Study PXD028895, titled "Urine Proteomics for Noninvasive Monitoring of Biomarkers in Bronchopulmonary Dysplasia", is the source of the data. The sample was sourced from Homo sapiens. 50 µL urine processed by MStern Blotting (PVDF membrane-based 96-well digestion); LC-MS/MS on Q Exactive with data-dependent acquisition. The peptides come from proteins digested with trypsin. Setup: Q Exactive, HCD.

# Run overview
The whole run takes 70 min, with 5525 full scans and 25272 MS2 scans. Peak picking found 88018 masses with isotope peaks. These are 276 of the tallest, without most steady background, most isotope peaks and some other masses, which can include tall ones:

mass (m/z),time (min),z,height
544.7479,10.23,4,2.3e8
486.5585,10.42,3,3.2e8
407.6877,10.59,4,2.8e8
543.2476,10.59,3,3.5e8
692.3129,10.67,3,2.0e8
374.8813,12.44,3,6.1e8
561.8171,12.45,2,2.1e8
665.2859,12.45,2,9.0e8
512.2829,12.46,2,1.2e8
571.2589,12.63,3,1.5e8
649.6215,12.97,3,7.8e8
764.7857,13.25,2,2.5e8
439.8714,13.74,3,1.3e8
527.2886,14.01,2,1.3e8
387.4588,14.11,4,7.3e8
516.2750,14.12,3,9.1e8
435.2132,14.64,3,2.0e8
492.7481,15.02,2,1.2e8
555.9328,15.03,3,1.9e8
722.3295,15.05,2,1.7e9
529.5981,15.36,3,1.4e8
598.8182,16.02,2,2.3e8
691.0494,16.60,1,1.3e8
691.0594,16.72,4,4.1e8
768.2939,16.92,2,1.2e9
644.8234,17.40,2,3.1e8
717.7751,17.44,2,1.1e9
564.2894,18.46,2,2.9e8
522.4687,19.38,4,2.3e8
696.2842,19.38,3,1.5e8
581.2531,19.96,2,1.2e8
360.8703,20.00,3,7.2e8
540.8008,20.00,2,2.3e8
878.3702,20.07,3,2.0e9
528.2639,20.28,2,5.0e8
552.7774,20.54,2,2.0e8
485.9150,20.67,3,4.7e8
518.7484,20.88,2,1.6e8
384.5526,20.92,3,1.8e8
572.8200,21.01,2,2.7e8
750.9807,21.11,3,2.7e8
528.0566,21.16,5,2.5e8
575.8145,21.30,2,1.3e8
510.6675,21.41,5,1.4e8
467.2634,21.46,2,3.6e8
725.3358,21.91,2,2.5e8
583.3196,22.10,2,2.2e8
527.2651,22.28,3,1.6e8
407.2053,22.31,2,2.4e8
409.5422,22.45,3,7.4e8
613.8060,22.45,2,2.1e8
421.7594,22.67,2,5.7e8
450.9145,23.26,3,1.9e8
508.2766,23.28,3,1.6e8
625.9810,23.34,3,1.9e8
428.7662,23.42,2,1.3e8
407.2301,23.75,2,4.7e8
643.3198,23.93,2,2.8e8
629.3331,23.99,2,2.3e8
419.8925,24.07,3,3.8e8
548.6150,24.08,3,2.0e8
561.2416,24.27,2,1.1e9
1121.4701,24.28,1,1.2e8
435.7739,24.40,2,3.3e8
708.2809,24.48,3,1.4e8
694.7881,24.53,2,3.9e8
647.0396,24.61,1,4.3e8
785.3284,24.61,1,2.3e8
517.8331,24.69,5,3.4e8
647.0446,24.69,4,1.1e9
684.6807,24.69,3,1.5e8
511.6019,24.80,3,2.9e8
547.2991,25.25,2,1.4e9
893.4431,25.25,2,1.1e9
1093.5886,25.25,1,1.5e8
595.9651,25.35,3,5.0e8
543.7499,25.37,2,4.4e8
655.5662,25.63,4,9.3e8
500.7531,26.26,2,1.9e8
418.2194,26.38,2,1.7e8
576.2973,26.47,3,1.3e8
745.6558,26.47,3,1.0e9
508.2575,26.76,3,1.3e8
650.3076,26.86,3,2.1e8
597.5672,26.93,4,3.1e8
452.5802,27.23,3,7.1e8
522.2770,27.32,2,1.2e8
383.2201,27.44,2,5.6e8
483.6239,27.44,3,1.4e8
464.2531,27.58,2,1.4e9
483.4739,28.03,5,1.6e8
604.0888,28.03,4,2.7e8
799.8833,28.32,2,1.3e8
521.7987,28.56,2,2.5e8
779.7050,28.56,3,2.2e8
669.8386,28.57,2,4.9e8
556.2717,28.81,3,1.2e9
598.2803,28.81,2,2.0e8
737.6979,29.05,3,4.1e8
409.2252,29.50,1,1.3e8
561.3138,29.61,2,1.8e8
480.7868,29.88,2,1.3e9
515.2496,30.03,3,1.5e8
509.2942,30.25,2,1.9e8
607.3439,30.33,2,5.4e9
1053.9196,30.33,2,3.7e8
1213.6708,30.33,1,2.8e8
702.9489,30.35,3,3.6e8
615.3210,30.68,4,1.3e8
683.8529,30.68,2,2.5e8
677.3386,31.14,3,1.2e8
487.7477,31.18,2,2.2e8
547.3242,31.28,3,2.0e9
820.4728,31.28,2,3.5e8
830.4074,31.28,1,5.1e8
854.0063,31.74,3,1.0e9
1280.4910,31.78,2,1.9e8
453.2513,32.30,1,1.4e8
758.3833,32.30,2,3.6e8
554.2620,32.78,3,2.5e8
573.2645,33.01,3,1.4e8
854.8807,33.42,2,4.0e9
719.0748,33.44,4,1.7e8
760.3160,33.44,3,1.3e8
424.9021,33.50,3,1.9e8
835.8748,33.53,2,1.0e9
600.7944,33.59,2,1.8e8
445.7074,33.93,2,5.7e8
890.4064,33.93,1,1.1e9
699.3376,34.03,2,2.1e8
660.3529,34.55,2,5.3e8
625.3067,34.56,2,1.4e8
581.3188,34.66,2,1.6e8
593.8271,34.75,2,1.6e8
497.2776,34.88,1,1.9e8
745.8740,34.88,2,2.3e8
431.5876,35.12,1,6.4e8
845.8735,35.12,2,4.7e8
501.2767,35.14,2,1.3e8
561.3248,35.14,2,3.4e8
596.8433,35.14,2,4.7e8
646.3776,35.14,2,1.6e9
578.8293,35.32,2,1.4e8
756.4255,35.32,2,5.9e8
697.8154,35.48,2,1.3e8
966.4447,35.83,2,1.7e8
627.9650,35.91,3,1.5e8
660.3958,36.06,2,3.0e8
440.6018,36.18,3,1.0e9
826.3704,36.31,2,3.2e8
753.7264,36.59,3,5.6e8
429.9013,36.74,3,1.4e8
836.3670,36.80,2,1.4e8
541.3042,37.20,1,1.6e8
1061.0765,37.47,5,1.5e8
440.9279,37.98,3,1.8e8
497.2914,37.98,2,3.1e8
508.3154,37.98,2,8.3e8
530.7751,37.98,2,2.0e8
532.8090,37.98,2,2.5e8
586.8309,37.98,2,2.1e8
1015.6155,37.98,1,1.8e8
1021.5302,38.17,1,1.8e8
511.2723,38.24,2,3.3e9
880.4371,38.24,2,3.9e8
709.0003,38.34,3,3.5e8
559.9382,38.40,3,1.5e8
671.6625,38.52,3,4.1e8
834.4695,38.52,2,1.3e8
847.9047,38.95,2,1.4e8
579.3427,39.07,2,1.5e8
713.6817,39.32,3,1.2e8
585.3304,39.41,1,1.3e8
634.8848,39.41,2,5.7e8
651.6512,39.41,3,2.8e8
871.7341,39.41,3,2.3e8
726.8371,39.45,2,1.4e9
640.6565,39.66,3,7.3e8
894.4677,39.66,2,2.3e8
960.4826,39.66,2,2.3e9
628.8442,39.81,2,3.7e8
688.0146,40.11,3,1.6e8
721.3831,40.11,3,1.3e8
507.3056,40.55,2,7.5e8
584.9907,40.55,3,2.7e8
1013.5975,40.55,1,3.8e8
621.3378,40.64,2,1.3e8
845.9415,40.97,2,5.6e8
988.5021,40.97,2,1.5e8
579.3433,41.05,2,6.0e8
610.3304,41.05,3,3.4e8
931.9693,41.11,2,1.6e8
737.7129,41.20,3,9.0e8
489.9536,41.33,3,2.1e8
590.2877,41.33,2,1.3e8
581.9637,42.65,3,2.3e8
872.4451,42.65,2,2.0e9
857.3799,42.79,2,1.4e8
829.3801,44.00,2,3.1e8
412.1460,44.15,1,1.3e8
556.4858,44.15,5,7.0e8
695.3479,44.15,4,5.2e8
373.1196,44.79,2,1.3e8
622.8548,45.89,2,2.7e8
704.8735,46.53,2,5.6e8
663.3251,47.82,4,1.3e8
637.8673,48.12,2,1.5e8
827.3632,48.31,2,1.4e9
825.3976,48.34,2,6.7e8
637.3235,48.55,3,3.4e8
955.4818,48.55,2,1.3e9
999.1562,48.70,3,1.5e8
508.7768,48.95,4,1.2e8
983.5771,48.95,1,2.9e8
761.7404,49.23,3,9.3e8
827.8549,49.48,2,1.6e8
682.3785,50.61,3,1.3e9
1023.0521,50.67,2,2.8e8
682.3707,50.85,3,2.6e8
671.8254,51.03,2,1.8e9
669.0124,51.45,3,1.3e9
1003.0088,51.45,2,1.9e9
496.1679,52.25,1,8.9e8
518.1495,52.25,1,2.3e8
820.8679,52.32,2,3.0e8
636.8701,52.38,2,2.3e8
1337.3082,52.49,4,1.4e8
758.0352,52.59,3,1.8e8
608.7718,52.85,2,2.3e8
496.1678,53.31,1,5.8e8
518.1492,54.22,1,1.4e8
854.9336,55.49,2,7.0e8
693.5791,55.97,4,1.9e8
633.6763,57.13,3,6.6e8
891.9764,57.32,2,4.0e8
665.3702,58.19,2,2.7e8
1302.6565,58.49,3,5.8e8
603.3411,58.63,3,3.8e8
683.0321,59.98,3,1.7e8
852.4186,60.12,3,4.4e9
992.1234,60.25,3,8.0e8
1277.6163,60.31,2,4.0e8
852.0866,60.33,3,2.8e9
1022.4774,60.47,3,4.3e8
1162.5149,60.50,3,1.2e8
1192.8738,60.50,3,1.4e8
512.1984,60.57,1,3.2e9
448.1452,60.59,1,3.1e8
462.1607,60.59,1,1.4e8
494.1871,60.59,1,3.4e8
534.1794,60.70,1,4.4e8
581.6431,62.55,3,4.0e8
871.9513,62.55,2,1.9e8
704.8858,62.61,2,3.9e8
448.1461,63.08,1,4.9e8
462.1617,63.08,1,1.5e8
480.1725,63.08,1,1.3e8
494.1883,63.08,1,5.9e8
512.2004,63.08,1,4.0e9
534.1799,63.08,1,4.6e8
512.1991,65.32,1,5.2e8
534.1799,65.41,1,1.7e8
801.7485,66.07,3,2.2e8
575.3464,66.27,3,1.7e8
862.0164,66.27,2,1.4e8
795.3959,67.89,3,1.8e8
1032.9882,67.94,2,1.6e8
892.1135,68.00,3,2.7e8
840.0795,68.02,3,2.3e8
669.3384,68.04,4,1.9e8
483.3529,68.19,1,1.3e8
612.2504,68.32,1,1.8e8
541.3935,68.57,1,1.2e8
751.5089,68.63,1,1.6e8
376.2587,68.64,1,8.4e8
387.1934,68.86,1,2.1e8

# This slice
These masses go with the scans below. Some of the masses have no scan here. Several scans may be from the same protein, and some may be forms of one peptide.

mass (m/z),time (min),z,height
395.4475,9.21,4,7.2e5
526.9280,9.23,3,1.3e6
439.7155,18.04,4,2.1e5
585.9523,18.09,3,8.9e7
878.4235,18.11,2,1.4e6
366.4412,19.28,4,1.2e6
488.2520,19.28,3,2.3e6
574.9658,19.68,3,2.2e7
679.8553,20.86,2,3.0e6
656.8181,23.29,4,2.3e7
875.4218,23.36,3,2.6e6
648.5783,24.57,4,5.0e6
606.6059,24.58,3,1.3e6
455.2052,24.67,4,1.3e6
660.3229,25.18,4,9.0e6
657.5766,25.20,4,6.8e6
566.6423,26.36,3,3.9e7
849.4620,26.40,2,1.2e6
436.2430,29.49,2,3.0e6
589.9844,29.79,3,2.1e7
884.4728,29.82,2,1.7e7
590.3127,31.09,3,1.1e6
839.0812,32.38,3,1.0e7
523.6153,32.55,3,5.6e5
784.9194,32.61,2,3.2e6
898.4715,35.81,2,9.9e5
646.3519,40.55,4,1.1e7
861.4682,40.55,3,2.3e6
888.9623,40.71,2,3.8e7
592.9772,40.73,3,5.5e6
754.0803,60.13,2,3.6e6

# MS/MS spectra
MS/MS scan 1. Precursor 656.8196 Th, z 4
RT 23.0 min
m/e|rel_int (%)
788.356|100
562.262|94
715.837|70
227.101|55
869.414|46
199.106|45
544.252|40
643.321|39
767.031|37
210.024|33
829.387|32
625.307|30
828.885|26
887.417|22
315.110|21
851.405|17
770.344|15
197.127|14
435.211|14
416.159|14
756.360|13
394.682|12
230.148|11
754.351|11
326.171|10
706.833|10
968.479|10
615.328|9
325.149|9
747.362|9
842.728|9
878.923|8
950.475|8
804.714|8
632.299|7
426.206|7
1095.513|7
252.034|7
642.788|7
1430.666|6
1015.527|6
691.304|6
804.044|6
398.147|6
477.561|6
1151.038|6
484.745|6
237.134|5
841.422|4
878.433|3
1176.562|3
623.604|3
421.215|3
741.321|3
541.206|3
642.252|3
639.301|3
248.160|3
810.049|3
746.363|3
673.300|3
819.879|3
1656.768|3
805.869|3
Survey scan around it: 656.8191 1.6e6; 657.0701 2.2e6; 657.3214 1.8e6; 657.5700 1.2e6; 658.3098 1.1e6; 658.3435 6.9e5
Fragment assignments: 248.160 -> y2 +TK; 562.262 -> y5 +PGC[+57.0215]; 691.304 -> y6 +E; 788.356 -> y7 +P; 394.682 -> y7++; 887.417 -> y8 +V; 1015.527 -> y9 +K; 426.206 -> y11+++ +C[+57.0215]T; 1430.666 -> y13 +PG; 715.837 -> y13++; 477.561 -> y13+++; 1656.768 -> y15 +PE; 828.885 -> y15++; 767.031 -> y21+++; 810.049 -> y22+++ +E; 197.127 -> b2 +VP; 326.171 -> b3 +E; 741.321 -> b7; 869.414 -> b8 +K; 435.211 -> b8++; 968.479 -> b9 +V; 484.745 -> b9++; 230.148 -> y2-H2O; 544.252 -> y5-H2O; 673.300 -> y6-H2O; 770.344 -> y7-H2O; 706.833 -> y13-H2O++; 819.879 -> y15-H2O++; 851.405 -> b8-H2O; 950.475 -> b9-H2O; 1176.562 -> b11-H2O; 841.422 -> a8; 199.106 -> internal PE-CO; 227.101 -> internal PE; 315.110 -> internal PGC[+57.0215]; 416.159 -> internal PGC[+57.0215]T; 541.206 -> internal PEPGC[+57.0215]; 642.252 -> internal PEPGC[+57.0215]T; 643.321 -> internal PGC[+57.0215]TKV; 829.387 -> y15++ isotope
Best hit: VPEPGC[+57.0215]TKVPEPGC[+57.0215]TKVPEPGC[+57.0215]TK
Confidence: confident
Protein: Small proline-rich protein 3 (SPRR3, Q9UBC9)

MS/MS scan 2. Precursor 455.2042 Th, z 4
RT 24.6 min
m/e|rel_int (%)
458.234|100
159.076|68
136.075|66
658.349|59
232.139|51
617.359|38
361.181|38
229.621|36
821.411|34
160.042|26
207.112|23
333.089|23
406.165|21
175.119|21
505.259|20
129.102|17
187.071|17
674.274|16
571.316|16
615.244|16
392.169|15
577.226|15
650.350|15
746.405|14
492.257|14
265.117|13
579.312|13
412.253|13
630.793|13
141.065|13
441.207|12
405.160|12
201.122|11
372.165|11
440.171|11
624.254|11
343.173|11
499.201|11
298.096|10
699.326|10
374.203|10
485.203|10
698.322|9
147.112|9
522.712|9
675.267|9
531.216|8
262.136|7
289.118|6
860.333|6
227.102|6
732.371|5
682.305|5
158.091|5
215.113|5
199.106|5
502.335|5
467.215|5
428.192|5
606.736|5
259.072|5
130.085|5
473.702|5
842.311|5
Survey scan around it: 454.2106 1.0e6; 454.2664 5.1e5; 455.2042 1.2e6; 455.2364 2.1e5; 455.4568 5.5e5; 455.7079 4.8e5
Fragment assignments: 175.119 -> y1 +R; 232.139 -> y2 +G; 361.181 -> y3 +E; 458.234 -> y4 +P; 229.621 -> y4++; 571.316 -> y5 +L; 658.349 -> y6 +S; 821.411 -> y7 +Y; 630.793 -> y11++; 699.326 -> y12++ +H; 187.071 -> b2 +DA; 860.333 -> b8; 499.201 -> b9++ +H; 624.254 -> b11++ +YS; 158.091 -> y1-NH3; 215.113 -> y2-NH3; 343.173 -> y3-H2O; 441.207 -> y4-NH3; 842.311 -> b8-H2O; 615.244 -> b11-H2O++; 159.076 -> a2; 199.106 -> internal PE-CO; 201.122 -> internal SL; 227.102 -> internal PE; 298.096 -> internal HC[+57.0215]; 372.165 -> internal SFH; 440.171 -> internal HC[+57.0215]AA; 136.075 -> Y immonium
Best hit: DASFHC[+57.0215]AAHYSLPEGR
Confidence: confident
Protein: Basal cell adhesion molecule (BCAM, P50895)

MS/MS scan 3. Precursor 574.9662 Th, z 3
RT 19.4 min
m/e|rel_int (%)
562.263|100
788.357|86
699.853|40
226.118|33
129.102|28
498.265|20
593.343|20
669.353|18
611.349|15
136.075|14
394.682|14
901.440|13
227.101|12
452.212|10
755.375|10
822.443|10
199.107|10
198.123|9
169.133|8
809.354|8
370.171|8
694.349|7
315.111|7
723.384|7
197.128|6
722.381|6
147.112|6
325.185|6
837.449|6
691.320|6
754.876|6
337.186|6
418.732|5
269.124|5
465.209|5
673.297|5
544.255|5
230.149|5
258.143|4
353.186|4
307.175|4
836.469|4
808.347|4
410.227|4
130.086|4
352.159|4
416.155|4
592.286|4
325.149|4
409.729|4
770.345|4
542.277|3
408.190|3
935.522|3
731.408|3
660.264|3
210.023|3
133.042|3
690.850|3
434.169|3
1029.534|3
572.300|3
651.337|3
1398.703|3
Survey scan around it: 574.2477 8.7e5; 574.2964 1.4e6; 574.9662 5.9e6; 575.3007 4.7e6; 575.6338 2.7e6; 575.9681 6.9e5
Fragment assignments: 147.112 -> y1 +K; 408.190 -> y3 +C[+57.0215]T; 465.209 -> y4 +G; 562.263 -> y5 +P; 788.357 -> y7 +PE; 394.682 -> y7++; 901.440 -> y8 +I; 1029.534 -> y9 +K; 1398.703 -> y13; 699.853 -> y13++; 197.128 -> b2 +VP; 325.185 -> b3 +Q; 694.349 -> b7; 822.443 -> b8 +K; 935.522 -> b9 +I; 129.102 -> y1-H2O; 130.086 -> y1-NH3; 230.149 -> y2-H2O; 544.255 -> y5-H2O; 673.297 -> y6-H2O; 770.345 -> y7-H2O; 690.850 -> y13-H2O++; 754.876 -> y14-H2O++; 755.375 -> y14-NH3++; 307.175 -> b3-H2O; 169.133 -> a2; 198.123 -> internal PQ-CO; 199.107 -> internal PE-CO; 226.118 -> internal PQ; 227.101 -> internal PE; 269.124 -> internal PGN; 315.111 -> internal PGC[+57.0215]; 370.171 -> internal PGNT; 498.265 -> internal PGNTK; 611.349 -> internal PGNTKI; 133.042 -> C(cam) immonium
Best hit: VPQPGNTKIPEPGC[+57.0215]TK
Confidence: confident
Protein: Small proline-rich protein 3 (SPRR3, Q9UBC9)

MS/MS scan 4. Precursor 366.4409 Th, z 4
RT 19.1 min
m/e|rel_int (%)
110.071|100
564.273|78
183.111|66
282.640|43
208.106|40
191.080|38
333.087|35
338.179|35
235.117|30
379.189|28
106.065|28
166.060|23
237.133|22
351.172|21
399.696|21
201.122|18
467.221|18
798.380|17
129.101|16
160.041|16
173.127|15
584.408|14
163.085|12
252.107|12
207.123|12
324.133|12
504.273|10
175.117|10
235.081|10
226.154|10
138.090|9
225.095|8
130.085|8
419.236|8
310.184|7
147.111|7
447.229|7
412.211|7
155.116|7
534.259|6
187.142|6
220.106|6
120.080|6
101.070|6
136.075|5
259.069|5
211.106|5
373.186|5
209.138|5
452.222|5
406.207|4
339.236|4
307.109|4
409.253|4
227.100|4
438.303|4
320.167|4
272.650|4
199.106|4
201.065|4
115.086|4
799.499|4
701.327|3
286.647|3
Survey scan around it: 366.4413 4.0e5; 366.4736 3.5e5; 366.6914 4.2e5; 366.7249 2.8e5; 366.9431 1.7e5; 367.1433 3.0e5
Fragment assignments: 175.117 -> y1 +R; 338.179 -> y2 +Y; 467.221 -> y3 +E; 564.273 -> y4 +P; 282.640 -> y4++; 701.327 -> y5 +H; 351.172 -> y5++; 798.380 -> y6 +P; 399.696 -> y6++; 379.189 -> y9+++ +HSI; 412.211 -> y10+++ +V; 320.167 -> y2-H2O; 211.106 -> b2-H2O; 447.229 -> b4-H2O; 534.259 -> b5-H2O; 201.122 -> a2; 199.106 -> internal PE-CO; 207.123 -> internal PH-CO; 209.138 -> internal VH-CO; 225.095 -> internal HS; 227.100 -> internal PE; 235.117 -> internal PH; 237.133 -> internal VH; 110.071 -> H immonium; 136.075 -> Y immonium
Best hit: EVVHSIPHPEYR
Confidence: confident
Protein: Kallikrein-13 (KLK13, Q9UKR3)

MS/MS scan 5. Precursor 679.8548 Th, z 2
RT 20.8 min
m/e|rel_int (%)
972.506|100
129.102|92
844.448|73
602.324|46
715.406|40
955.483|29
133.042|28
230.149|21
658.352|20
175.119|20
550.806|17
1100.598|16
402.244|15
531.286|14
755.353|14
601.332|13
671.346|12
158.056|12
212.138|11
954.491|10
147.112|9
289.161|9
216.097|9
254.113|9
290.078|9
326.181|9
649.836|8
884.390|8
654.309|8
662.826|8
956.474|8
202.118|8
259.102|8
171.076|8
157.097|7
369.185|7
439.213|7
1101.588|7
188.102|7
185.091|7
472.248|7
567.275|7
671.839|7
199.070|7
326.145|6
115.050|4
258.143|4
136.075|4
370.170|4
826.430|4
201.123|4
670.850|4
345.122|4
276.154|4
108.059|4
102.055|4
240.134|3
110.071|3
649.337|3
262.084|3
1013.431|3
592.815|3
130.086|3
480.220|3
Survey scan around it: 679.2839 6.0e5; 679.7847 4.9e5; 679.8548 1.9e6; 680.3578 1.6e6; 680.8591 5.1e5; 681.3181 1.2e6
Fragment assignments: 175.119 -> y1 +R; 402.244 -> y3 +VQ; 531.286 -> y4 +E; 602.324 -> y5 +A; 715.406 -> y6 +L; 1101.588 -> y9 +ETR; 670.850 -> prec-H2O++; 102.055 -> E immonium
Best hit: ADAETRLAEVQR
Confidence: leaning
Protein: Nuclear mitotic apparatus protein 1 (NUMA1, Q14980), if the peptide is right

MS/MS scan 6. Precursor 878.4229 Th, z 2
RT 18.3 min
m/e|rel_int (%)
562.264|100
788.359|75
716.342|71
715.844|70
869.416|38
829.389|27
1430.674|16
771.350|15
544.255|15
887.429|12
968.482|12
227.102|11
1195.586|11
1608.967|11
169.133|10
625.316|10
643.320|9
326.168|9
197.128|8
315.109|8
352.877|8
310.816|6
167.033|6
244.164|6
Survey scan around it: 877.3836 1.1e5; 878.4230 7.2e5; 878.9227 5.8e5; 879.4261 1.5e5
Relative to scan 1, this peptide measures about 868.42 Da lighter. Recurring here: that scan's b3, b8, b9, y5, y7, y8, y13 and y13++.
Fragment assignments: 562.264 -> y5; 788.359 -> y7 +PE; 887.429 -> y8 +V; 1430.674 -> y13; 715.844 -> y13++; 197.128 -> b2 +VP; 326.168 -> b3 +E; 869.416 -> b8; 968.482 -> b9 +V; 544.255 -> y5-H2O; 771.350 -> y14-H2O++; 169.133 -> a2; 227.102 -> internal PE; 315.109 -> internal PGC[+57.0215]; 643.320 -> internal PGC[+57.0215]TKV; 716.342 -> y13++ isotope
Best hit: VPEPGC[+57.0215]TKVPEPGC[+57.0215]TK
Confidence: fairly confident
Protein: Small proline-rich protein 3 (SPRR3, Q9UBC9)

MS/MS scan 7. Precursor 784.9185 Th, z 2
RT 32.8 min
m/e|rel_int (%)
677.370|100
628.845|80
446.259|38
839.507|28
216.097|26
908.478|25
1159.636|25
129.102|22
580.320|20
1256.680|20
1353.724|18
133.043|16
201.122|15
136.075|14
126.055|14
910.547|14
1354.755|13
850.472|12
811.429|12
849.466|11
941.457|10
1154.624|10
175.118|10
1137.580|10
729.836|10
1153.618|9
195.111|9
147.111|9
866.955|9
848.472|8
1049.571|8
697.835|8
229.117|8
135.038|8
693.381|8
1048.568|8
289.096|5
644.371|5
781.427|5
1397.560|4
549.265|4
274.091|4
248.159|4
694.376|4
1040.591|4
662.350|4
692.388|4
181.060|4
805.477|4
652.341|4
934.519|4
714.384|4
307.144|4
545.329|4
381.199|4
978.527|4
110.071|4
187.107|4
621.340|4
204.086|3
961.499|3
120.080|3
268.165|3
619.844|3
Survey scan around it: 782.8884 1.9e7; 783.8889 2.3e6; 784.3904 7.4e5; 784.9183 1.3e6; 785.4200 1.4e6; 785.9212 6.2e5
Fragment assignments: 147.111 -> y1 +K; 248.159 -> y2 +T; 446.259 -> y4 +PT; 545.329 -> y5 +V; 692.388 -> y6 +F; 805.477 -> y7 +I; 934.519 -> y8 +E; 1159.636 -> y10 +PQ; 580.320 -> y10++; 1256.680 -> y11 +P; 628.845 -> y11++; 1353.724 -> y12 +P; 677.370 -> y12++; 216.097 -> b2 +SQ; 129.102 -> y1-H2O; 619.844 -> y11-H2O++; 195.111 -> internal PP; 549.265 -> internal PPPQE; 662.350 -> internal PPPQEI; 120.080 -> F immonium
Best hit: SQPPPQEIFVPTTK
Confidence: confident
Protein: Small proline-rich protein 3 (SPRR3, Q9UBC9)

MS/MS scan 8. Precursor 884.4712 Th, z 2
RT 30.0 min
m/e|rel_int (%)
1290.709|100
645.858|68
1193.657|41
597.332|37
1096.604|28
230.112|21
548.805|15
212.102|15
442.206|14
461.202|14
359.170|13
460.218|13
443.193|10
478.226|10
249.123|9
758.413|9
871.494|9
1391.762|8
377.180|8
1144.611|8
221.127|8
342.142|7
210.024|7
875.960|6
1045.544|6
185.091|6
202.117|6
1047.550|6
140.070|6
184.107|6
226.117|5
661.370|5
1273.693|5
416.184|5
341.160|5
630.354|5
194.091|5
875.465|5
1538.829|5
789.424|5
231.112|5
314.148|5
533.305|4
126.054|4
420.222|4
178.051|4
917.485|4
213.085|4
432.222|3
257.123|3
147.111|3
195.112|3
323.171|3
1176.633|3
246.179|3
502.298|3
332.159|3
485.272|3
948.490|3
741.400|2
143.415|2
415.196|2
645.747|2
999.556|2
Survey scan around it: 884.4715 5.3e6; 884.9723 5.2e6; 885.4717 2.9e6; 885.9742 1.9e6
Fragment assignments: 147.111 -> y1 +K; 246.179 -> y2 +V; 502.298 -> y4 +QQ; 630.354 -> y5 +Q; 758.413 -> y6 +Q; 871.494 -> y7 +L; 999.556 -> y8 +Q; 1096.604 -> y9 +P; 548.805 -> y9++; 1193.657 -> y10 +P; 597.332 -> y10++; 1290.709 -> y11 +P; 645.858 -> y11++; 1391.762 -> y12 +T; 1538.829 -> y13 +F; 230.112 -> b2 +QT; 377.180 -> b3 +F; 478.226 -> b4 +T; 485.272 -> y4-NH3; 1176.633 -> y10-NH3; 1273.693 -> y11-NH3; 212.102 -> b2-H2O; 213.085 -> b2-NH3; 359.170 -> b3-H2O; 460.218 -> b4-H2O; 461.202 -> b4-NH3; 202.117 -> a2; 875.465 -> prec-H2O++; 875.960 -> prec-NH3++; 195.112 -> internal PP; 221.127 -> internal TF-CO; 226.117 -> internal PQ; 231.112 -> internal TF-H2O; 249.123 -> internal TF; 257.123 -> internal QQ; 323.171 -> internal PPQ; 420.222 -> internal PPPQ; 533.305 -> internal PPPQL
Best hit: QTFTPPPQLQQQQVK
Confidence: confident
Protein: Small proline-rich protein 3 (SPRR3, Q9UBC9)

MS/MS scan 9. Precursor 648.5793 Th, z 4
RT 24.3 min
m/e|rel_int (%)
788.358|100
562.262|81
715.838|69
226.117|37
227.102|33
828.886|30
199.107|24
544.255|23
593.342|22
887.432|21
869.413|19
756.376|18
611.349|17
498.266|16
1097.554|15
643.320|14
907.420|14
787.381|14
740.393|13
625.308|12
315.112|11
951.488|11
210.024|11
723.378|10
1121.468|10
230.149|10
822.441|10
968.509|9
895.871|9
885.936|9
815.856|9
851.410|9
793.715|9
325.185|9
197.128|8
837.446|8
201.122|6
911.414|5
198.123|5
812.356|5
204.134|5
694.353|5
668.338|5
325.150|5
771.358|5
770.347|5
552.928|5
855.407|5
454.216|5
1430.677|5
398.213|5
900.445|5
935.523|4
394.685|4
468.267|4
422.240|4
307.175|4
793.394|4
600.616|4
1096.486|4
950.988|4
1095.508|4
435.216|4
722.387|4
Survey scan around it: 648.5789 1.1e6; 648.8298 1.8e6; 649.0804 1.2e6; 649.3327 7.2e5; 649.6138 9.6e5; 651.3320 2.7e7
Relative to scan 3, the neutral mass is about 868.41 Da heavier. Shared peaks include scan 3's b2, b3, b7, b8, b9, y5, y7 and y7++.
Fragment assignments: 562.262 -> y5; 788.358 -> y7 +PE; 394.685 -> y7++; 887.432 -> y8 +V; 1430.677 -> y13; 715.838 -> y13++; 828.886 -> y15++ +PE; 552.928 -> y15+++; 756.376 -> y21+++; 197.128 -> b2 +VP; 325.185 -> b3 +Q; 422.240 -> b4 +P; 694.353 -> b7 +GNT; 822.441 -> b8 +K; 935.523 -> b9 +I; 468.267 -> b9++; 950.988 -> b18++; 230.149 -> y2-H2O; 544.255 -> y5-H2O; 770.347 -> y7-H2O; 869.413 -> y8-H2O; 435.216 -> y8-H2O++; 771.358 -> y14-H2O++; 307.175 -> b3-H2O; 198.123 -> internal PQ-CO; 199.107 -> internal PE-CO; 226.117 -> internal PQ; 227.102 -> internal PE; 315.112 -> internal PGC[+57.0215]; 498.266 -> internal PGNTK; 611.349 -> internal PGNTKI; 643.320 -> internal PGC[+57.0215]TKV
Best hit: VPQPGNTKIPEPGC[+57.0215]TKVPEPGC[+57.0215]TK
Confidence: fairly confident
Protein: Small proline-rich protein 3 (SPRR3, Q9UBC9)

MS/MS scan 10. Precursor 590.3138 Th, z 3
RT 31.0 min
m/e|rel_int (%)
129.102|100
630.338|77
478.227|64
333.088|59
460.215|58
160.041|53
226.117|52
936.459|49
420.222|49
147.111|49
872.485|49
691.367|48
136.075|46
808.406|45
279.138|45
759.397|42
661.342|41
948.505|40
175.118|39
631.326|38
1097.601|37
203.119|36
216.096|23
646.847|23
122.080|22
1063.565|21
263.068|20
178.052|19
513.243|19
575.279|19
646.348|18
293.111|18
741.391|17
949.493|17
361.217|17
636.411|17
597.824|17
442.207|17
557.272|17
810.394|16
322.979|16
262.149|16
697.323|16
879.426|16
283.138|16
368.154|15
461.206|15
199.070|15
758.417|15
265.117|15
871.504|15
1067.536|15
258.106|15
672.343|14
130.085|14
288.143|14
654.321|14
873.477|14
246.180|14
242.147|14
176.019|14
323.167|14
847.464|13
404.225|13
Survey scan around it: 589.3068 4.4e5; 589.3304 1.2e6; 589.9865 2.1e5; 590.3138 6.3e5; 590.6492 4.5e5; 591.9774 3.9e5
Fragment assignments: 147.111 -> y1 +K; 246.180 -> y2 +V; 759.397 -> y6; 872.485 -> y7 +L; 1097.601 -> y9 +PQ; 597.824 -> y10++ +P; 646.348 -> y11++ +P; 478.227 -> b4; 575.279 -> b5 +P; 672.343 -> b6 +P; 129.102 -> y1-H2O; 130.085 -> y1-NH3; 460.215 -> b4-H2O; 461.206 -> b4-NH3; 557.272 -> b5-H2O; 654.321 -> b6-H2O; 879.426 -> b8-H2O; 323.167 -> internal PPQ; 420.222 -> internal PPPQ; 646.847 -> y11++ isotope
Best hit: QTFTPPPQLQ[+0.9840]QQQVK
Confidence: tentative
Alternative assignments: QTFTPPPQLQQ[+0.9840]QQVK (doubtful); QTFTPPPQLQQQQ[+0.9840]VK (doubtful); QTFTPPPQLQQQ[+0.9840]QVK (doubtful)
These differ only in where the modification sits.
Protein: Small proline-rich protein 3 (SPRR3, Q9UBC9)

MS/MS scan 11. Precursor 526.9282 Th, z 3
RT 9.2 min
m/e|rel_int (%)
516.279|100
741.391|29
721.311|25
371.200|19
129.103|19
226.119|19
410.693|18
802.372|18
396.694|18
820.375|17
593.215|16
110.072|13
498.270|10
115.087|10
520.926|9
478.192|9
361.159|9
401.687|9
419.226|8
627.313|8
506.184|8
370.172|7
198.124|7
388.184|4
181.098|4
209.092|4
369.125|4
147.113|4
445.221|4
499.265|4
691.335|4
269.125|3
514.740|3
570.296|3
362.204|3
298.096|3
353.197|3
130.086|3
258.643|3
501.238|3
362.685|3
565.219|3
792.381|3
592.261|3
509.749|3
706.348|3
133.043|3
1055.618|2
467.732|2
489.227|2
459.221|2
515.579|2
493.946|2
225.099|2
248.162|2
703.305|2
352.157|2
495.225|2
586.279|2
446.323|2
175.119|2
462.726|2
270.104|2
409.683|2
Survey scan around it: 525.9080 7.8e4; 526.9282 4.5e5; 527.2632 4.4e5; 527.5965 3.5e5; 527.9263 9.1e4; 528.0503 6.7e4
Fragment assignments: 147.113 -> y1 +K; 248.162 -> y2 +T; 362.204 -> y3 +N; 419.226 -> y4 +G; 516.279 -> y5 +P; 258.643 -> y5++; 741.391 -> y7 +PQ; 371.200 -> y7++; 129.103 -> y1-H2O; 130.086 -> y1-NH3; 498.270 -> y5-H2O; 627.313 -> y6-NH3; 362.685 -> y7-NH3++; 209.092 -> b2-H2O; 369.125 -> b3-H2O; 506.184 -> b4-H2O; 593.215 -> b5-H2O; 721.311 -> b6-H2O; 361.159 -> b6-H2O++; 820.375 -> b7-H2O; 410.693 -> b7-H2O++; 459.221 -> b8-H2O++; 520.926 -> prec-H2O+++; 198.124 -> internal PQ-CO; 225.099 -> internal HS; 226.119 -> internal PQ; 269.125 -> internal PGN; 270.104 -> internal C[+57.0215]H-CO; 298.096 -> internal C[+57.0215]H; 353.197 -> internal HSK; 370.172 -> internal PGNT; 110.072 -> H immonium; 133.043 -> C(cam) immonium
Best hit: EPC[+57.0215]HSKVPQPGNTK
Confidence: fairly confident
Protein: Small proline-rich protein 3 (SPRR3, Q9UBC9)

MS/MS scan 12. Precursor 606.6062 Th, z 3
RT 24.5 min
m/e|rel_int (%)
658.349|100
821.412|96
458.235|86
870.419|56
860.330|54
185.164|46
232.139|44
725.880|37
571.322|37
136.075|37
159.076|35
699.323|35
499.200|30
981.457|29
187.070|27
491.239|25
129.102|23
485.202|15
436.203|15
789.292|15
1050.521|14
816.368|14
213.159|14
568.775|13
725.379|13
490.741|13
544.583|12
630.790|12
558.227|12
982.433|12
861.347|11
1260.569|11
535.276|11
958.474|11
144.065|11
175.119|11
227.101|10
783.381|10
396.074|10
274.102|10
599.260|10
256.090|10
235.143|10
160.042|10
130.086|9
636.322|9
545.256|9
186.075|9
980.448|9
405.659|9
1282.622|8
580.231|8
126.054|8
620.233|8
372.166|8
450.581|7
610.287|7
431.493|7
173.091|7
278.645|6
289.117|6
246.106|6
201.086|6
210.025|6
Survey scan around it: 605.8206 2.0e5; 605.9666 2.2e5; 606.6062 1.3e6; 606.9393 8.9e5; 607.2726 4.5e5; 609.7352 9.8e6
The same neutral mass as scan 2, at another charge and at about the same time. Shared peaks include that scan's y1, y2, y4, y5, y6, y7, y11++ and y12++.
Fragment assignments: 175.119 -> y1 +R; 232.139 -> y2 +G; 458.235 -> y4 +PE; 571.322 -> y5 +L; 658.349 -> y6 +S; 821.412 -> y7 +Y; 958.474 -> y8 +H; 1260.569 -> y11 +C[+57.0215]AA; 630.790 -> y11++; 699.323 -> y12++ +H; 816.368 -> y14++ +SF; 544.583 -> y14+++; 187.070 -> b2 +DA; 274.102 -> b3 +S; 558.227 -> b5 +FH; 789.292 -> b7 +C[+57.0215]A; 860.330 -> b8 +A; 499.200 -> b9++ +H; 256.090 -> b3-H2O; 159.076 -> a2; 246.106 -> a3; 227.101 -> internal PE; 372.166 -> internal SFH; 136.075 -> Y immonium
Best hit: DASFHC[+57.0215]AAHYSLPEGR
Confidence: confident
Protein: Basal cell adhesion molecule (BCAM, P50895)

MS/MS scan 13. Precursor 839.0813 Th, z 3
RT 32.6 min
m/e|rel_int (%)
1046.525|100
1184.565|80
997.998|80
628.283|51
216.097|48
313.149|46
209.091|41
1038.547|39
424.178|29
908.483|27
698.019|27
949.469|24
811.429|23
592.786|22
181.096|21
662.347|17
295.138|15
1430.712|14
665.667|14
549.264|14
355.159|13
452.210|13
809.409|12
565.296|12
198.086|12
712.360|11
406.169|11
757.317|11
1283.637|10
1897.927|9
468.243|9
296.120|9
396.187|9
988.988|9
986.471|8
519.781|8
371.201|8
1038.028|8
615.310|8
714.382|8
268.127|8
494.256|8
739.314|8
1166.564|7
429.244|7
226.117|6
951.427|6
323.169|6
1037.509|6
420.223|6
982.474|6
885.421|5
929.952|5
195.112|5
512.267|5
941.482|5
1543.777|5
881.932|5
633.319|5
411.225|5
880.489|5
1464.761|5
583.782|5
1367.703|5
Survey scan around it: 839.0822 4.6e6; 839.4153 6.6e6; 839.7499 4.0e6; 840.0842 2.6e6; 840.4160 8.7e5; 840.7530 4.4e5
Fragment assignments: 371.201 -> y3 +HSK; 628.283 -> y5 +PC[+57.0215]; 757.317 -> y6 +E; 885.421 -> y7 +K; 986.471 -> y8 +T; 1184.565 -> y10 +PT; 592.786 -> y10++; 1283.637 -> y11 +V; 1430.712 -> y12 +F; 1543.777 -> y13 +I; 1897.927 -> y16 +PQE; 949.469 -> y16++; 997.998 -> y17++ +P; 1046.525 -> y18++ +P; 209.091 -> b2 +[-17.0265]-QP; 296.120 -> b3 +S; 424.178 -> b4 +Q; 739.314 -> y6-H2O; 1166.564 -> y10-H2O; 583.782 -> y10-H2O++; 633.319 -> y11-H2O++; 988.988 -> y17-H2O++; 1037.509 -> y18-H2O++; 406.169 -> b4-H2O; 181.096 -> a2; 268.127 -> a3; 396.187 -> a4; 195.112 -> internal PP; 198.086 -> internal SQ-H2O; 216.097 -> internal SQ; 226.117 -> internal QP; 295.138 -> internal PSQ-H2O; 313.149 -> internal PSQ; 323.169 -> internal QPP; 355.159 -> internal PQE; 420.223 -> internal QPPP; 452.210 -> internal PPQE; 468.243 -> internal PQEI; 549.264 -> internal PPPQE; 565.296 -> internal PPQEI; 615.310 -> internal PQEIF; 662.347 -> internal PPPQEI; 712.360 -> internal PPQEIF; 714.382 -> internal PQEIFV
Best hit: [-17.0265]-QPSQPPPQEIFVPTTKEPC[+57.0215]HSK
Confidence: confident
Protein: Small proline-rich protein 3 (SPRR3, Q9UBC9)

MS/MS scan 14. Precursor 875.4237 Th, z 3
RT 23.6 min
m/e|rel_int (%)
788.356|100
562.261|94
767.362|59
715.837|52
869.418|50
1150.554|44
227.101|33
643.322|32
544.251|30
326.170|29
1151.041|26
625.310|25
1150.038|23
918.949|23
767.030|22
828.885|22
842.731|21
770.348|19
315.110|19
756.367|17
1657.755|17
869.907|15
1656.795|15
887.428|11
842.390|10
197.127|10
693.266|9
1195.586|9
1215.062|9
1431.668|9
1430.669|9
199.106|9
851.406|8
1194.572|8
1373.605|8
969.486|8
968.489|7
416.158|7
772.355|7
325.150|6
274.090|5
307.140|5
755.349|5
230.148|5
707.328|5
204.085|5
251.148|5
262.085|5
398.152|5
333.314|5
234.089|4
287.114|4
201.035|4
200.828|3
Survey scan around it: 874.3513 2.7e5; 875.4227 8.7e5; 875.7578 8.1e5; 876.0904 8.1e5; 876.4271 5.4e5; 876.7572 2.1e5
The same neutral mass as scan 1, in a different charge state. Recurring here: that scan's b9, y5, y7, y8, y13, y13++, y15++ and y21+++.
Fragment assignments: 562.261 -> y5; 788.356 -> y7 +PE; 887.428 -> y8 +V; 1430.669 -> y13; 715.837 -> y13++; 828.885 -> y15++ +PE; 1150.038 -> y21++; 767.030 -> y21+++; 842.390 -> y23+++ +PE; 197.127 -> b2 +VP; 326.170 -> b3 +E; 869.418 -> b8; 968.489 -> b9 +V; 1194.572 -> b11 +PE; 918.949 -> b17++; 230.148 -> y2-H2O; 544.251 -> y5-H2O; 770.348 -> y7-H2O; 707.328 -> y13-NH3++; 869.907 -> y16-NH3++; 851.406 -> b8-H2O; 199.106 -> internal PE-CO; 227.101 -> internal PE; 234.089 -> internal C[+57.0215]T-CO; 262.085 -> internal C[+57.0215]T; 315.110 -> internal PGC[+57.0215]; 416.158 -> internal PGC[+57.0215]T; 643.322 -> internal PGC[+57.0215]TKV; 767.362 -> y21+++ isotope; 842.731 -> y23+++ isotope; 969.486 -> b9 isotope; 1195.586 -> b11 isotope; 1431.668 -> y13 isotope
Best hit: VPEPGC[+57.0215]TKVPEPGC[+57.0215]TKVPEPGC[+57.0215]TK
Confidence: fairly confident
Protein: Small proline-rich protein 3 (SPRR3, Q9UBC9)

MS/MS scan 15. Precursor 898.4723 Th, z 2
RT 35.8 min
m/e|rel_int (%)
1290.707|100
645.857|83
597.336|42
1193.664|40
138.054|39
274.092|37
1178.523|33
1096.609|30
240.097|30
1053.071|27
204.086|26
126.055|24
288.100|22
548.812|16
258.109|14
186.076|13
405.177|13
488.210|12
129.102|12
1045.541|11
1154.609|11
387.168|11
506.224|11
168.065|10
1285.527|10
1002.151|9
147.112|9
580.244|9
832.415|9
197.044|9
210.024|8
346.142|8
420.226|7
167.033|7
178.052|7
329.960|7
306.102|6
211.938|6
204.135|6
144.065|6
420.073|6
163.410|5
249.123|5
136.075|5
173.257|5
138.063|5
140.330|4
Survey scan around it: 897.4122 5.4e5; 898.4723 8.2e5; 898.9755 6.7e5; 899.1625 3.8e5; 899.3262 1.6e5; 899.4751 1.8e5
Fragment assignments: 147.112 -> y1 +K; 1096.609 -> y9; 548.812 -> y9++; 1193.664 -> y10 +P; 597.336 -> y10++; 1290.707 -> y11 +P; 645.857 -> y11++; 258.109 -> b2 +[+27.9949]-QT; 405.177 -> b3 +F; 506.224 -> b4 +T; 129.102 -> y1-H2O; 240.097 -> b2-H2O; 387.168 -> b3-H2O; 488.210 -> b4-H2O; 249.123 -> internal TF; 420.226 -> internal PPPQ
Best hit: [+27.9949]-QTFTPPPQLQQQQVK
Confidence: doubtful
Protein: Small proline-rich protein 3 (SPRR3, Q9UBC9), if the peptide is right

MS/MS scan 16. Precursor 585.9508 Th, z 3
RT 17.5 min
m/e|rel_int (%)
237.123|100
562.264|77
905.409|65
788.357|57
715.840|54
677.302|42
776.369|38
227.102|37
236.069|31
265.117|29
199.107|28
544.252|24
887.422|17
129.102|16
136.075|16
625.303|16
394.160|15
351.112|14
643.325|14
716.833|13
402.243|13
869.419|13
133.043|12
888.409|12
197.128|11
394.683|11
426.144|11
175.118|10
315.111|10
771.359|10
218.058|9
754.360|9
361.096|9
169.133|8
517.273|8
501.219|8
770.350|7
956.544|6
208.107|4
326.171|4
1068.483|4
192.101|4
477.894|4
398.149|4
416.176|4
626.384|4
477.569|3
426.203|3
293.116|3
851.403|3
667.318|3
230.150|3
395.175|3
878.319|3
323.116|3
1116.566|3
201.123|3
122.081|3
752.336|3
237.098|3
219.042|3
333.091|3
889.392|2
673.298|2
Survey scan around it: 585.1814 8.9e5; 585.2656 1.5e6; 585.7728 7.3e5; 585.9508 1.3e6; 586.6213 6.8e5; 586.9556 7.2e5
The same neutral mass as scan 6, at another charge. Shared peaks include scan 6's b2, b3, b8, y5, y7, y8 and y13++.
Fragment assignments: 562.264 -> y5; 788.357 -> y7 +PE; 394.683 -> y7++; 887.422 -> y8 +V; 1116.566 -> y10 +TK; 667.318 -> y12++ +GC[+57.0215]; 715.840 -> y13++ +P; 197.128 -> b2 +VP; 326.171 -> b3 +E; 869.419 -> b8; 129.102 -> y1-H2O; 230.150 -> y2-H2O; 544.252 -> y5-H2O; 673.298 -> y6-H2O; 770.350 -> y7-H2O; 771.359 -> y14-H2O++; 851.403 -> b8-H2O; 426.203 -> b8-H2O++; 169.133 -> a2; 315.111 -> internal PGC[+57.0215]; 643.325 -> internal PGC[+57.0215]TKV; 133.043 -> C(cam) immonium
Best hit: VPEPGC[+57.0215]TKVPEPGC[+57.0215]TK
Confidence: fairly confident
Protein: Small proline-rich protein 3 (SPRR3, Q9UBC9)
Looks chimeric with: TYEVC[+57.0215]DVQR, charge 2, m/z 585.27; its peaks: 175.118 -> y1; 265.117 -> b2; 394.160 -> b3; 402.243 -> y3; 517.273 -> y4; 677.302 -> y5; 776.369 -> y6; 905.409 -> y7

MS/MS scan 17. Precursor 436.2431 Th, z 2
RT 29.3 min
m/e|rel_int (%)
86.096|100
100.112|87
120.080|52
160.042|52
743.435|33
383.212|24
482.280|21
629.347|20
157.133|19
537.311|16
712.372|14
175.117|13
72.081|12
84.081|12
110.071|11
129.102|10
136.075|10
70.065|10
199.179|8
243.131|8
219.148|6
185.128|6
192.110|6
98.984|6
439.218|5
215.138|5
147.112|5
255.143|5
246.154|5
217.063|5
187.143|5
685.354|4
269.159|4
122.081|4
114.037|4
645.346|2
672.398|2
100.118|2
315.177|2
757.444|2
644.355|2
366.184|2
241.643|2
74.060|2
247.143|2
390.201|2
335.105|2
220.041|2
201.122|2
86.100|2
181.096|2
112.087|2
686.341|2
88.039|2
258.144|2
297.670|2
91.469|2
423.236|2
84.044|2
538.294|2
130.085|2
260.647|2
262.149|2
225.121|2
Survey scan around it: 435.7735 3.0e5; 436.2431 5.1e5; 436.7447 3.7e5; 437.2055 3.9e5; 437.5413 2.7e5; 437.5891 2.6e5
Fragment assignments: 175.117 -> y1 +R; 246.154 -> y2 +A; 383.212 -> y3 +H; 482.280 -> y4 +V; 241.643 -> y4++; 629.347 -> y5 +F; 315.177 -> y5++; 243.131 -> b2 +[+27.9949]-TL; 390.201 -> b3 +F; 366.184 -> y3-NH3; 225.121 -> b2-H2O; 215.138 -> a2; 219.148 -> internal FV-CO; 247.143 -> internal FV; 72.081 -> V immonium; 74.060 -> T immonium; 86.096 -> L/I immonium; 110.071 -> H immonium; 112.087 -> R-NH3 immonium; 120.080 -> F immonium
Best hit: [+27.9949]-TLFVHAR
Confidence: leaning
Alternative assignments: T[+27.9949]LFVHAR (doubtful)
These differ only in where the modification sits.
Protein: Cadherin-13 (CDH13, P55290)

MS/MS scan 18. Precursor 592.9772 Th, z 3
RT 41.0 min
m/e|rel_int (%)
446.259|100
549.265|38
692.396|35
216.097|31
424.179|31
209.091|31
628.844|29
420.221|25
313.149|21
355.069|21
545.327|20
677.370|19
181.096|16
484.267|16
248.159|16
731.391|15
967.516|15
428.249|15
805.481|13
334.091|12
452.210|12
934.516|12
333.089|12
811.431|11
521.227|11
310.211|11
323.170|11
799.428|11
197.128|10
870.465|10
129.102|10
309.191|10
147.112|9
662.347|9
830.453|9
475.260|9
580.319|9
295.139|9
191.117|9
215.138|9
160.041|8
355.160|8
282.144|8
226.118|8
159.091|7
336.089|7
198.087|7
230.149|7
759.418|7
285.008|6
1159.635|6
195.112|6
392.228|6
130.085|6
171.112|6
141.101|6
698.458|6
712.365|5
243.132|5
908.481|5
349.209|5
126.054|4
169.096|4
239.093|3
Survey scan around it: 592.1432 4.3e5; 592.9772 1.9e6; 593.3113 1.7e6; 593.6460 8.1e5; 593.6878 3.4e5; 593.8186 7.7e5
Relative to scan 13, this peptide measures about 738.31 Da lighter. The peaks in common include that scan's b2 and b4. Moved by the same mass: that scan's y7 to 147.112 (y1 here), y8 to 248.159 (y2 here), y10 to 446.259 (y4 here), y11 to 545.327 (y5 here), y12 to 692.396 (y6 here).
Fragment assignments: 147.112 -> y1 +K; 248.159 -> y2 +T; 349.209 -> y3 +T; 446.259 -> y4 +P; 545.327 -> y5 +V; 692.396 -> y6 +F; 805.481 -> y7 +I; 934.516 -> y8 +E; 1159.635 -> y10 +PQ; 580.319 -> y10++; 628.844 -> y11++ +P; 677.370 -> y12++ +P; 209.091 -> b2 +[-17.0265]-QP; 424.179 -> b4 +SQ; 521.227 -> b5 +P; 129.102 -> y1-H2O; 130.085 -> y1-NH3; 230.149 -> y2-H2O; 428.249 -> y4-H2O; 181.096 -> a2; 195.112 -> internal PP; 197.128 -> internal VP; 198.087 -> internal SQ-H2O; 215.138 -> internal EI-CO; 216.097 -> internal SQ; 226.118 -> internal QP; 243.132 -> internal EI; 295.139 -> internal PSQ-H2O; 313.149 -> internal PSQ; 323.170 -> internal QPP; 355.160 -> internal PQE; 420.221 -> internal QPPP; 452.210 -> internal PPQE; 549.265 -> internal PPPQE; 662.347 -> internal PPPQEI; 712.365 -> internal PPQEIF
Best hit: [-17.0265]-QPSQPPPQEIFVPTTK
Confidence: confident
Protein: Small proline-rich protein 3 (SPRR3, Q9UBC9)

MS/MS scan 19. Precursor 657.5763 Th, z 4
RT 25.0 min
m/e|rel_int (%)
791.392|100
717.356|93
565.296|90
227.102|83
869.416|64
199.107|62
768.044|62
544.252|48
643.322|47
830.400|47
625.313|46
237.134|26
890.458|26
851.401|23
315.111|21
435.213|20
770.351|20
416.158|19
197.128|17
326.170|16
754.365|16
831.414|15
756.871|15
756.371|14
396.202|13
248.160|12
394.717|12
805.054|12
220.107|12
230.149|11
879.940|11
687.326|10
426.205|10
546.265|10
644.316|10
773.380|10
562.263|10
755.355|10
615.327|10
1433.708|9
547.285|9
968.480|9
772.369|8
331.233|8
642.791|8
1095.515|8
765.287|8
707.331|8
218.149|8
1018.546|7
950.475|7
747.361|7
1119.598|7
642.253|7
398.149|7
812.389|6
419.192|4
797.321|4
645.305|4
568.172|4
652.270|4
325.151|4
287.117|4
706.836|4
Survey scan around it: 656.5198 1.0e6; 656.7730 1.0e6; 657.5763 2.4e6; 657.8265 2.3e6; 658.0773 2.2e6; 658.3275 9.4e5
Relative to scan 6, this peptide measures about 871.44 Da heavier. The peaks in common include scan 6's b2, b3, b8 and b9. Moved by the same mass: scan 6's y5 to 1433.708 (y13 here).
Fragment assignments: 248.160 -> y2 +TK; 565.296 -> y5 +PGY; 791.392 -> y7 +PE; 396.202 -> y7++; 890.458 -> y8 +V; 1018.546 -> y9 +K; 1119.598 -> y10 +T; 1433.708 -> y13 +PGC[+57.0215]; 717.356 -> y13++; 830.400 -> y15++ +PE; 879.940 -> y16++ +V; 768.044 -> y21+++; 197.128 -> b2 +VP; 326.170 -> b3 +E; 869.416 -> b8; 435.213 -> b8++; 968.480 -> b9 +V; 230.149 -> y2-H2O; 547.285 -> y5-H2O; 773.380 -> y7-H2O; 851.401 -> b8-H2O; 426.205 -> b8-H2O++; 950.475 -> b9-H2O; 199.107 -> internal PE-CO; 227.102 -> internal PE; 315.111 -> internal PGC[+57.0215]; 416.158 -> internal PGC[+57.0215]T; 419.192 -> internal PGYT; 544.252 -> internal PGC[+57.0215]TK; 642.253 -> internal PEPGC[+57.0215]T; 643.322 -> internal PGC[+57.0215]TKV
Best hit: VPEPGC[+57.0215]TKVPEPGC[+57.0215]TKVPEPGYTK
Confidence: fairly confident
Protein: Small proline-rich protein 3 (SPRR3, Q9UBC9)

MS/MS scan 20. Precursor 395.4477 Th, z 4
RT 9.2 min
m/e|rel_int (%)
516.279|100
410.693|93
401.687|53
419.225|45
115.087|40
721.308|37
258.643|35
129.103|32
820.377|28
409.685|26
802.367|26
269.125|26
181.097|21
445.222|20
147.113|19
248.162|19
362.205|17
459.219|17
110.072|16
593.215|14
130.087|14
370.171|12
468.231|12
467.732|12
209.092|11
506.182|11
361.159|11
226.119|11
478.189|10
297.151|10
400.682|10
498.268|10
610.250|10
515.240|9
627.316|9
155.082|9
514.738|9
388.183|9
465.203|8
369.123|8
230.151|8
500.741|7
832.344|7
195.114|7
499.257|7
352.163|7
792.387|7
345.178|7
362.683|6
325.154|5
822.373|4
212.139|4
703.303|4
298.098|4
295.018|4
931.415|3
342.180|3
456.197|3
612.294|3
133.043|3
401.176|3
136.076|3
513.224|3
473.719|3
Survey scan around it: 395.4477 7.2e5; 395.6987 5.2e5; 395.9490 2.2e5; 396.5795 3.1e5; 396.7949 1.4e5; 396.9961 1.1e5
The same neutral mass as scan 11, in a different charge state and at about the same time. Recurring here: scan 11's y1, y2, y3, y4, y5 and y5++.
Fragment assignments: 147.113 -> y1 +K; 248.162 -> y2 +T; 362.205 -> y3 +N; 419.225 -> y4 +G; 516.279 -> y5 +P; 258.643 -> y5++; 468.231 -> b8++; 129.103 -> y1-H2O; 130.087 -> y1-NH3; 230.151 -> y2-H2O; 345.178 -> y3-NH3; 498.268 -> y5-H2O; 499.257 -> y5-NH3; 627.316 -> y6-NH3; 362.683 -> y7-NH3++; 209.092 -> b2-H2O; 369.123 -> b3-H2O; 506.182 -> b4-H2O; 593.215 -> b5-H2O; 721.308 -> b6-H2O; 361.159 -> b6-H2O++; 820.377 -> b7-H2O; 410.693 -> b7-H2O++; 459.219 -> b8-H2O++; 155.082 -> internal PG; 226.119 -> internal PQ; 269.125 -> internal PGN; 298.098 -> internal C[+57.0215]H; 370.171 -> internal PGNT; 513.224 -> internal C[+57.0215]HSK; 110.072 -> H immonium; 133.043 -> C(cam) immonium
Best hit: EPC[+57.0215]HSKVPQPGNTK
Confidence: fairly confident
Protein: Small proline-rich protein 3 (SPRR3, Q9UBC9)

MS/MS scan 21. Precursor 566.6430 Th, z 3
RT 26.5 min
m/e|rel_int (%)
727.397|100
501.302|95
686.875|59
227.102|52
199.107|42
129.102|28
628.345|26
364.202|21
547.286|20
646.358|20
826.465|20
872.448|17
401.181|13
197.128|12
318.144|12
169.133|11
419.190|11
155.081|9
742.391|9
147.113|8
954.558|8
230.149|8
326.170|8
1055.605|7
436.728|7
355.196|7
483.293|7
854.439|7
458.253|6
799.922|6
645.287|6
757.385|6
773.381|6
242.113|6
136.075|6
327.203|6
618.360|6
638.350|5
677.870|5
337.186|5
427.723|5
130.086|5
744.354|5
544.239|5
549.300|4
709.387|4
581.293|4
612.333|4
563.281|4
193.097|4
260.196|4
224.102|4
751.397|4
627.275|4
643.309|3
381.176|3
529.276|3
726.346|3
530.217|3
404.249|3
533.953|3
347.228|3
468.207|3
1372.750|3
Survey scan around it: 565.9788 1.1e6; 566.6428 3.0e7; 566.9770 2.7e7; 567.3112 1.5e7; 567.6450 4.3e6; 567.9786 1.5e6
Fragment assignments: 147.113 -> y1 +K; 260.196 -> y2 +I; 347.228 -> y3 +S; 404.249 -> y4 +G; 501.302 -> y5 +P; 727.397 -> y7 +PE; 364.202 -> y7++; 826.465 -> y8 +V; 954.558 -> y9 +K; 1055.605 -> y10 +T; 638.350 -> y12++ +GY; 1372.750 -> y13 +P; 686.875 -> y13++; 458.253 -> y13+++; 751.397 -> y14++ +E; 799.922 -> y15++ +P; 197.128 -> b2 +VP; 326.170 -> b3 +E; 643.309 -> b6 +PGY; 744.354 -> b7 +T; 872.448 -> b8 +K; 436.728 -> b8++; 129.102 -> y1-H2O; 130.086 -> y1-NH3; 483.293 -> y5-H2O; 612.333 -> y6-H2O; 709.387 -> y7-H2O; 355.196 -> y7-H2O++; 677.870 -> y13-H2O++; 742.391 -> y14-H2O++; 726.346 -> b7-H2O; 854.439 -> b8-H2O; 427.723 -> b8-H2O++; 169.133 -> a2; 155.081 -> internal PG; 199.107 -> internal PE-CO; 224.102 -> internal PGS-H2O; 227.102 -> internal PE; 230.149 -> internal TK; 242.113 -> internal PGS; 318.144 -> internal PGY; 381.176 -> internal PEPG; 419.190 -> internal PGYT; 468.207 -> internal PEPGS; 544.239 -> internal PEPGY; 547.286 -> internal PGYTK; 581.293 -> internal PEPGSI; 645.287 -> internal PEPGYT; 646.358 -> internal PGYTKV; 136.075 -> Y immonium
Best hit: VPEPGYTKVPEPGSIK
Confidence: confident
Protein: Small proline-rich protein 3 (SPRR3, Q9UBC9)

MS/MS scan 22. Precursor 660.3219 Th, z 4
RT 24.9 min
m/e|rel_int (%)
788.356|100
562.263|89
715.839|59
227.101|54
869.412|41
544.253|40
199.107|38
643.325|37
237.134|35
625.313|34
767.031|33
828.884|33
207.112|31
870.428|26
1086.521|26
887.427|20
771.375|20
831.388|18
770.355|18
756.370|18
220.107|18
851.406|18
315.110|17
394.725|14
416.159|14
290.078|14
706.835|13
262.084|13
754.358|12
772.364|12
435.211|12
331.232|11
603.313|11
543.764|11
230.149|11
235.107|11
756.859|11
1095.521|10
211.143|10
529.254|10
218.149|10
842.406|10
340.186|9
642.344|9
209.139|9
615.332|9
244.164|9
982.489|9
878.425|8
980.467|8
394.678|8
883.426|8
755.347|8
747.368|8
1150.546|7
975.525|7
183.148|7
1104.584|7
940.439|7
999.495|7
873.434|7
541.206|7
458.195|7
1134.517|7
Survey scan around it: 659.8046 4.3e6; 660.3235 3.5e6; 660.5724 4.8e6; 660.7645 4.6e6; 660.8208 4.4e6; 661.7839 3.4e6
Relative to scan 6, the neutral mass is about 882.43 Da heavier. Recurring here: scan 6's y5, y7, y8 and y13++.
Fragment assignments: 562.263 -> y5; 788.356 -> y7 +PE; 394.678 -> y7++; 887.427 -> y8 +V; 715.839 -> y13++; 828.884 -> y15++ +PE; 878.425 -> y16++ +V; 767.031 -> y21+++; 211.143 -> b2 +IP; 340.186 -> b3 +E; 883.426 -> b8; 982.489 -> b9 +V; 831.388 -> b23+++; 230.149 -> y2-H2O; 544.253 -> y5-H2O; 770.355 -> y7-H2O; 869.412 -> y8-H2O; 435.211 -> y8-H2O++; 706.835 -> y13-H2O++; 183.148 -> a2; 199.107 -> internal PE-CO; 227.101 -> internal PE; 262.084 -> internal C[+57.0215]T; 315.110 -> internal PGC[+57.0215]; 416.159 -> internal PGC[+57.0215]T; 541.206 -> internal PEPGC[+57.0215]; 643.325 -> internal PGC[+57.0215]TKV
Best hit: IPEPGC[+57.0215]TKVPEPGC[+57.0215]TKVPEPGC[+57.0215]TK
Confidence: fairly confident
Protein: Small proline-rich protein 3 (SPRR3, Q9UBC9)

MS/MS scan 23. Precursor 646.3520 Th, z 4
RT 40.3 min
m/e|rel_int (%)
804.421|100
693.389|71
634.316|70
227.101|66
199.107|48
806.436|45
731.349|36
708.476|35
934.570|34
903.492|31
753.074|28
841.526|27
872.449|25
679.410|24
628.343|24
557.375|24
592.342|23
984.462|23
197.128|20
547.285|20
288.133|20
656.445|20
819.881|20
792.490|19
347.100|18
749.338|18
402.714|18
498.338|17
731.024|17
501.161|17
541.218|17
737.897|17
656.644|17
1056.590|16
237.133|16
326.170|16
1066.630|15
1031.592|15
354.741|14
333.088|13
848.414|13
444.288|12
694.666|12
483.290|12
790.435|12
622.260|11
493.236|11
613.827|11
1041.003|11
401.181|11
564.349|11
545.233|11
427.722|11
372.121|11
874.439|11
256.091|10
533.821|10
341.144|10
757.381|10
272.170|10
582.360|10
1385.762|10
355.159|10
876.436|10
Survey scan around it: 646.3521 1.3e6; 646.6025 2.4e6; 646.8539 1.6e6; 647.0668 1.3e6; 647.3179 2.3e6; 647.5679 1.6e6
Against scan 21, this peptide measures about 884.47 Da heavier. The peaks in common include that scan's b2, b3 and b8. Moved by the same mass, divided by the ion's charge: that scan's y1 to 1031.592 (y9 here), y5 to 1385.762 (y13 here), y7++ to 806.436 (y15++ here), y13+++ to 753.074 (y21+++ here).
Fragment assignments: 592.342 -> y5; 804.421 -> y7 +PD; 402.714 -> y7++; 903.492 -> y8 +V; 1031.592 -> y9 +K; 1385.762 -> y13; 693.389 -> y13++; 806.436 -> y15++ +PE; 753.074 -> y21+++; 197.128 -> b2 +VP; 326.170 -> b3 +E; 872.449 -> b8; 427.722 -> b8-H2O++; 341.144 -> internal PDQ; 483.290 -> internal PGSIK; 545.233 -> internal PDQGF; 547.285 -> internal PGYTK; 582.360 -> internal PGSIKV
Best hit: VPEPGYTKVPEPGSIKVPDQGFIK
Confidence: fairly confident
Protein: Small proline-rich protein 3 (SPRR3, Q9UBC9)

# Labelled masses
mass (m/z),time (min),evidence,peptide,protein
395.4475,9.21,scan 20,EPC[+57.0215]HSKVPQPGNTK,SPRR3
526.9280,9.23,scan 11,EPC[+57.0215]HSKVPQPGNTK,SPRR3
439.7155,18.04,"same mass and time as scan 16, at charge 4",VPEPGC[+57.0215]TKVPEPGC[+57.0215]TK,SPRR3
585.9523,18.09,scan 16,VPEPGC[+57.0215]TKVPEPGC[+57.0215]TK,SPRR3
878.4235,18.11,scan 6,VPEPGC[+57.0215]TKVPEPGC[+57.0215]TK,SPRR3
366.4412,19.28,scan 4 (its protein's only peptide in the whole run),EVVHSIPHPEYR,KLK13 (rests on one peptide)
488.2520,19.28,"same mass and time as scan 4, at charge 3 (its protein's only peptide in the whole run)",EVVHSIPHPEYR,KLK13 (rests on one peptide)
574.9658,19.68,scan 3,VPQPGNTKIPEPGC[+57.0215]TK,SPRR3
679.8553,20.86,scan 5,ADAETRLAEVQR (uncertain),"NUMA1, if the peptide is right"
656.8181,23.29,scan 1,VPEPGC[+57.0215]TKVPEPGC[+57.0215]TKVPEPGC[+57.0215]TK,SPRR3
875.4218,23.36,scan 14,VPEPGC[+57.0215]TKVPEPGC[+57.0215]TKVPEPGC[+57.0215]TK,SPRR3
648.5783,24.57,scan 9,VPQPGNTKIPEPGC[+57.0215]TKVPEPGC[+57.0215]TK,SPRR3
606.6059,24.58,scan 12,DASFHC[+57.0215]AAHYSLPEGR,BCAM
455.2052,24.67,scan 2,DASFHC[+57.0215]AAHYSLPEGR,BCAM
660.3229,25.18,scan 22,IPEPGC[+57.0215]TKVPEPGC[+57.0215]TKVPEPGC[+57.0215]TK,SPRR3
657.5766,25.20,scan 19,VPEPGC[+57.0215]TKVPEPGC[+57.0215]TKVPEPGYTK,SPRR3
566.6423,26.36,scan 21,VPEPGYTKVPEPGSIK,SPRR3
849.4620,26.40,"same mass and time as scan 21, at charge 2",VPEPGYTKVPEPGSIK,SPRR3
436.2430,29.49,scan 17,[+27.9949]-TLFVHAR (site uncertain),CDH13
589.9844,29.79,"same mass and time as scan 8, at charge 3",QTFTPPPQLQQQQVK,SPRR3
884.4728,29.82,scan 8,QTFTPPPQLQQQQVK,SPRR3
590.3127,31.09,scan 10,QTFTPPPQLQ[+0.9840]QQQVK (site uncertain),SPRR3
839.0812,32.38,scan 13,[-17.0265]-QPSQPPPQEIFVPTTKEPC[+57.0215]HSK,SPRR3
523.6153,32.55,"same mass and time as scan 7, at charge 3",SQPPPQEIFVPTTK,SPRR3
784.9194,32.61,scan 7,SQPPPQEIFVPTTK,SPRR3
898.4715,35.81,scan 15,[+27.9949]-QTFTPPPQLQQQQVK (only a guess),"SPRR3, if the peptide is right"
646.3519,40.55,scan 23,VPEPGYTKVPEPGSIKVPDQGFIK,SPRR3
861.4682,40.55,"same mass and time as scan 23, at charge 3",VPEPGYTKVPEPGSIKVPDQGFIK,SPRR3
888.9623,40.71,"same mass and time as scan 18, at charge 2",[-17.0265]-QPSQPPPQEIFVPTTK,SPRR3
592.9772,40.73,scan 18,[-17.0265]-QPSQPPPQEIFVPTTK,SPRR3
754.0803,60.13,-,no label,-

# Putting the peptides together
- Scans 1, 3, 6, 7, 8, 9, 10, 11, 13, 14, 16, 18, 19, 20, 21, 22 and 23: 13 peptides of Small proline-rich protein 3 (SPRR3, Q9UBC9). These scans cover residues 8-124 of its 169 residues. Scan 15 may belong here too.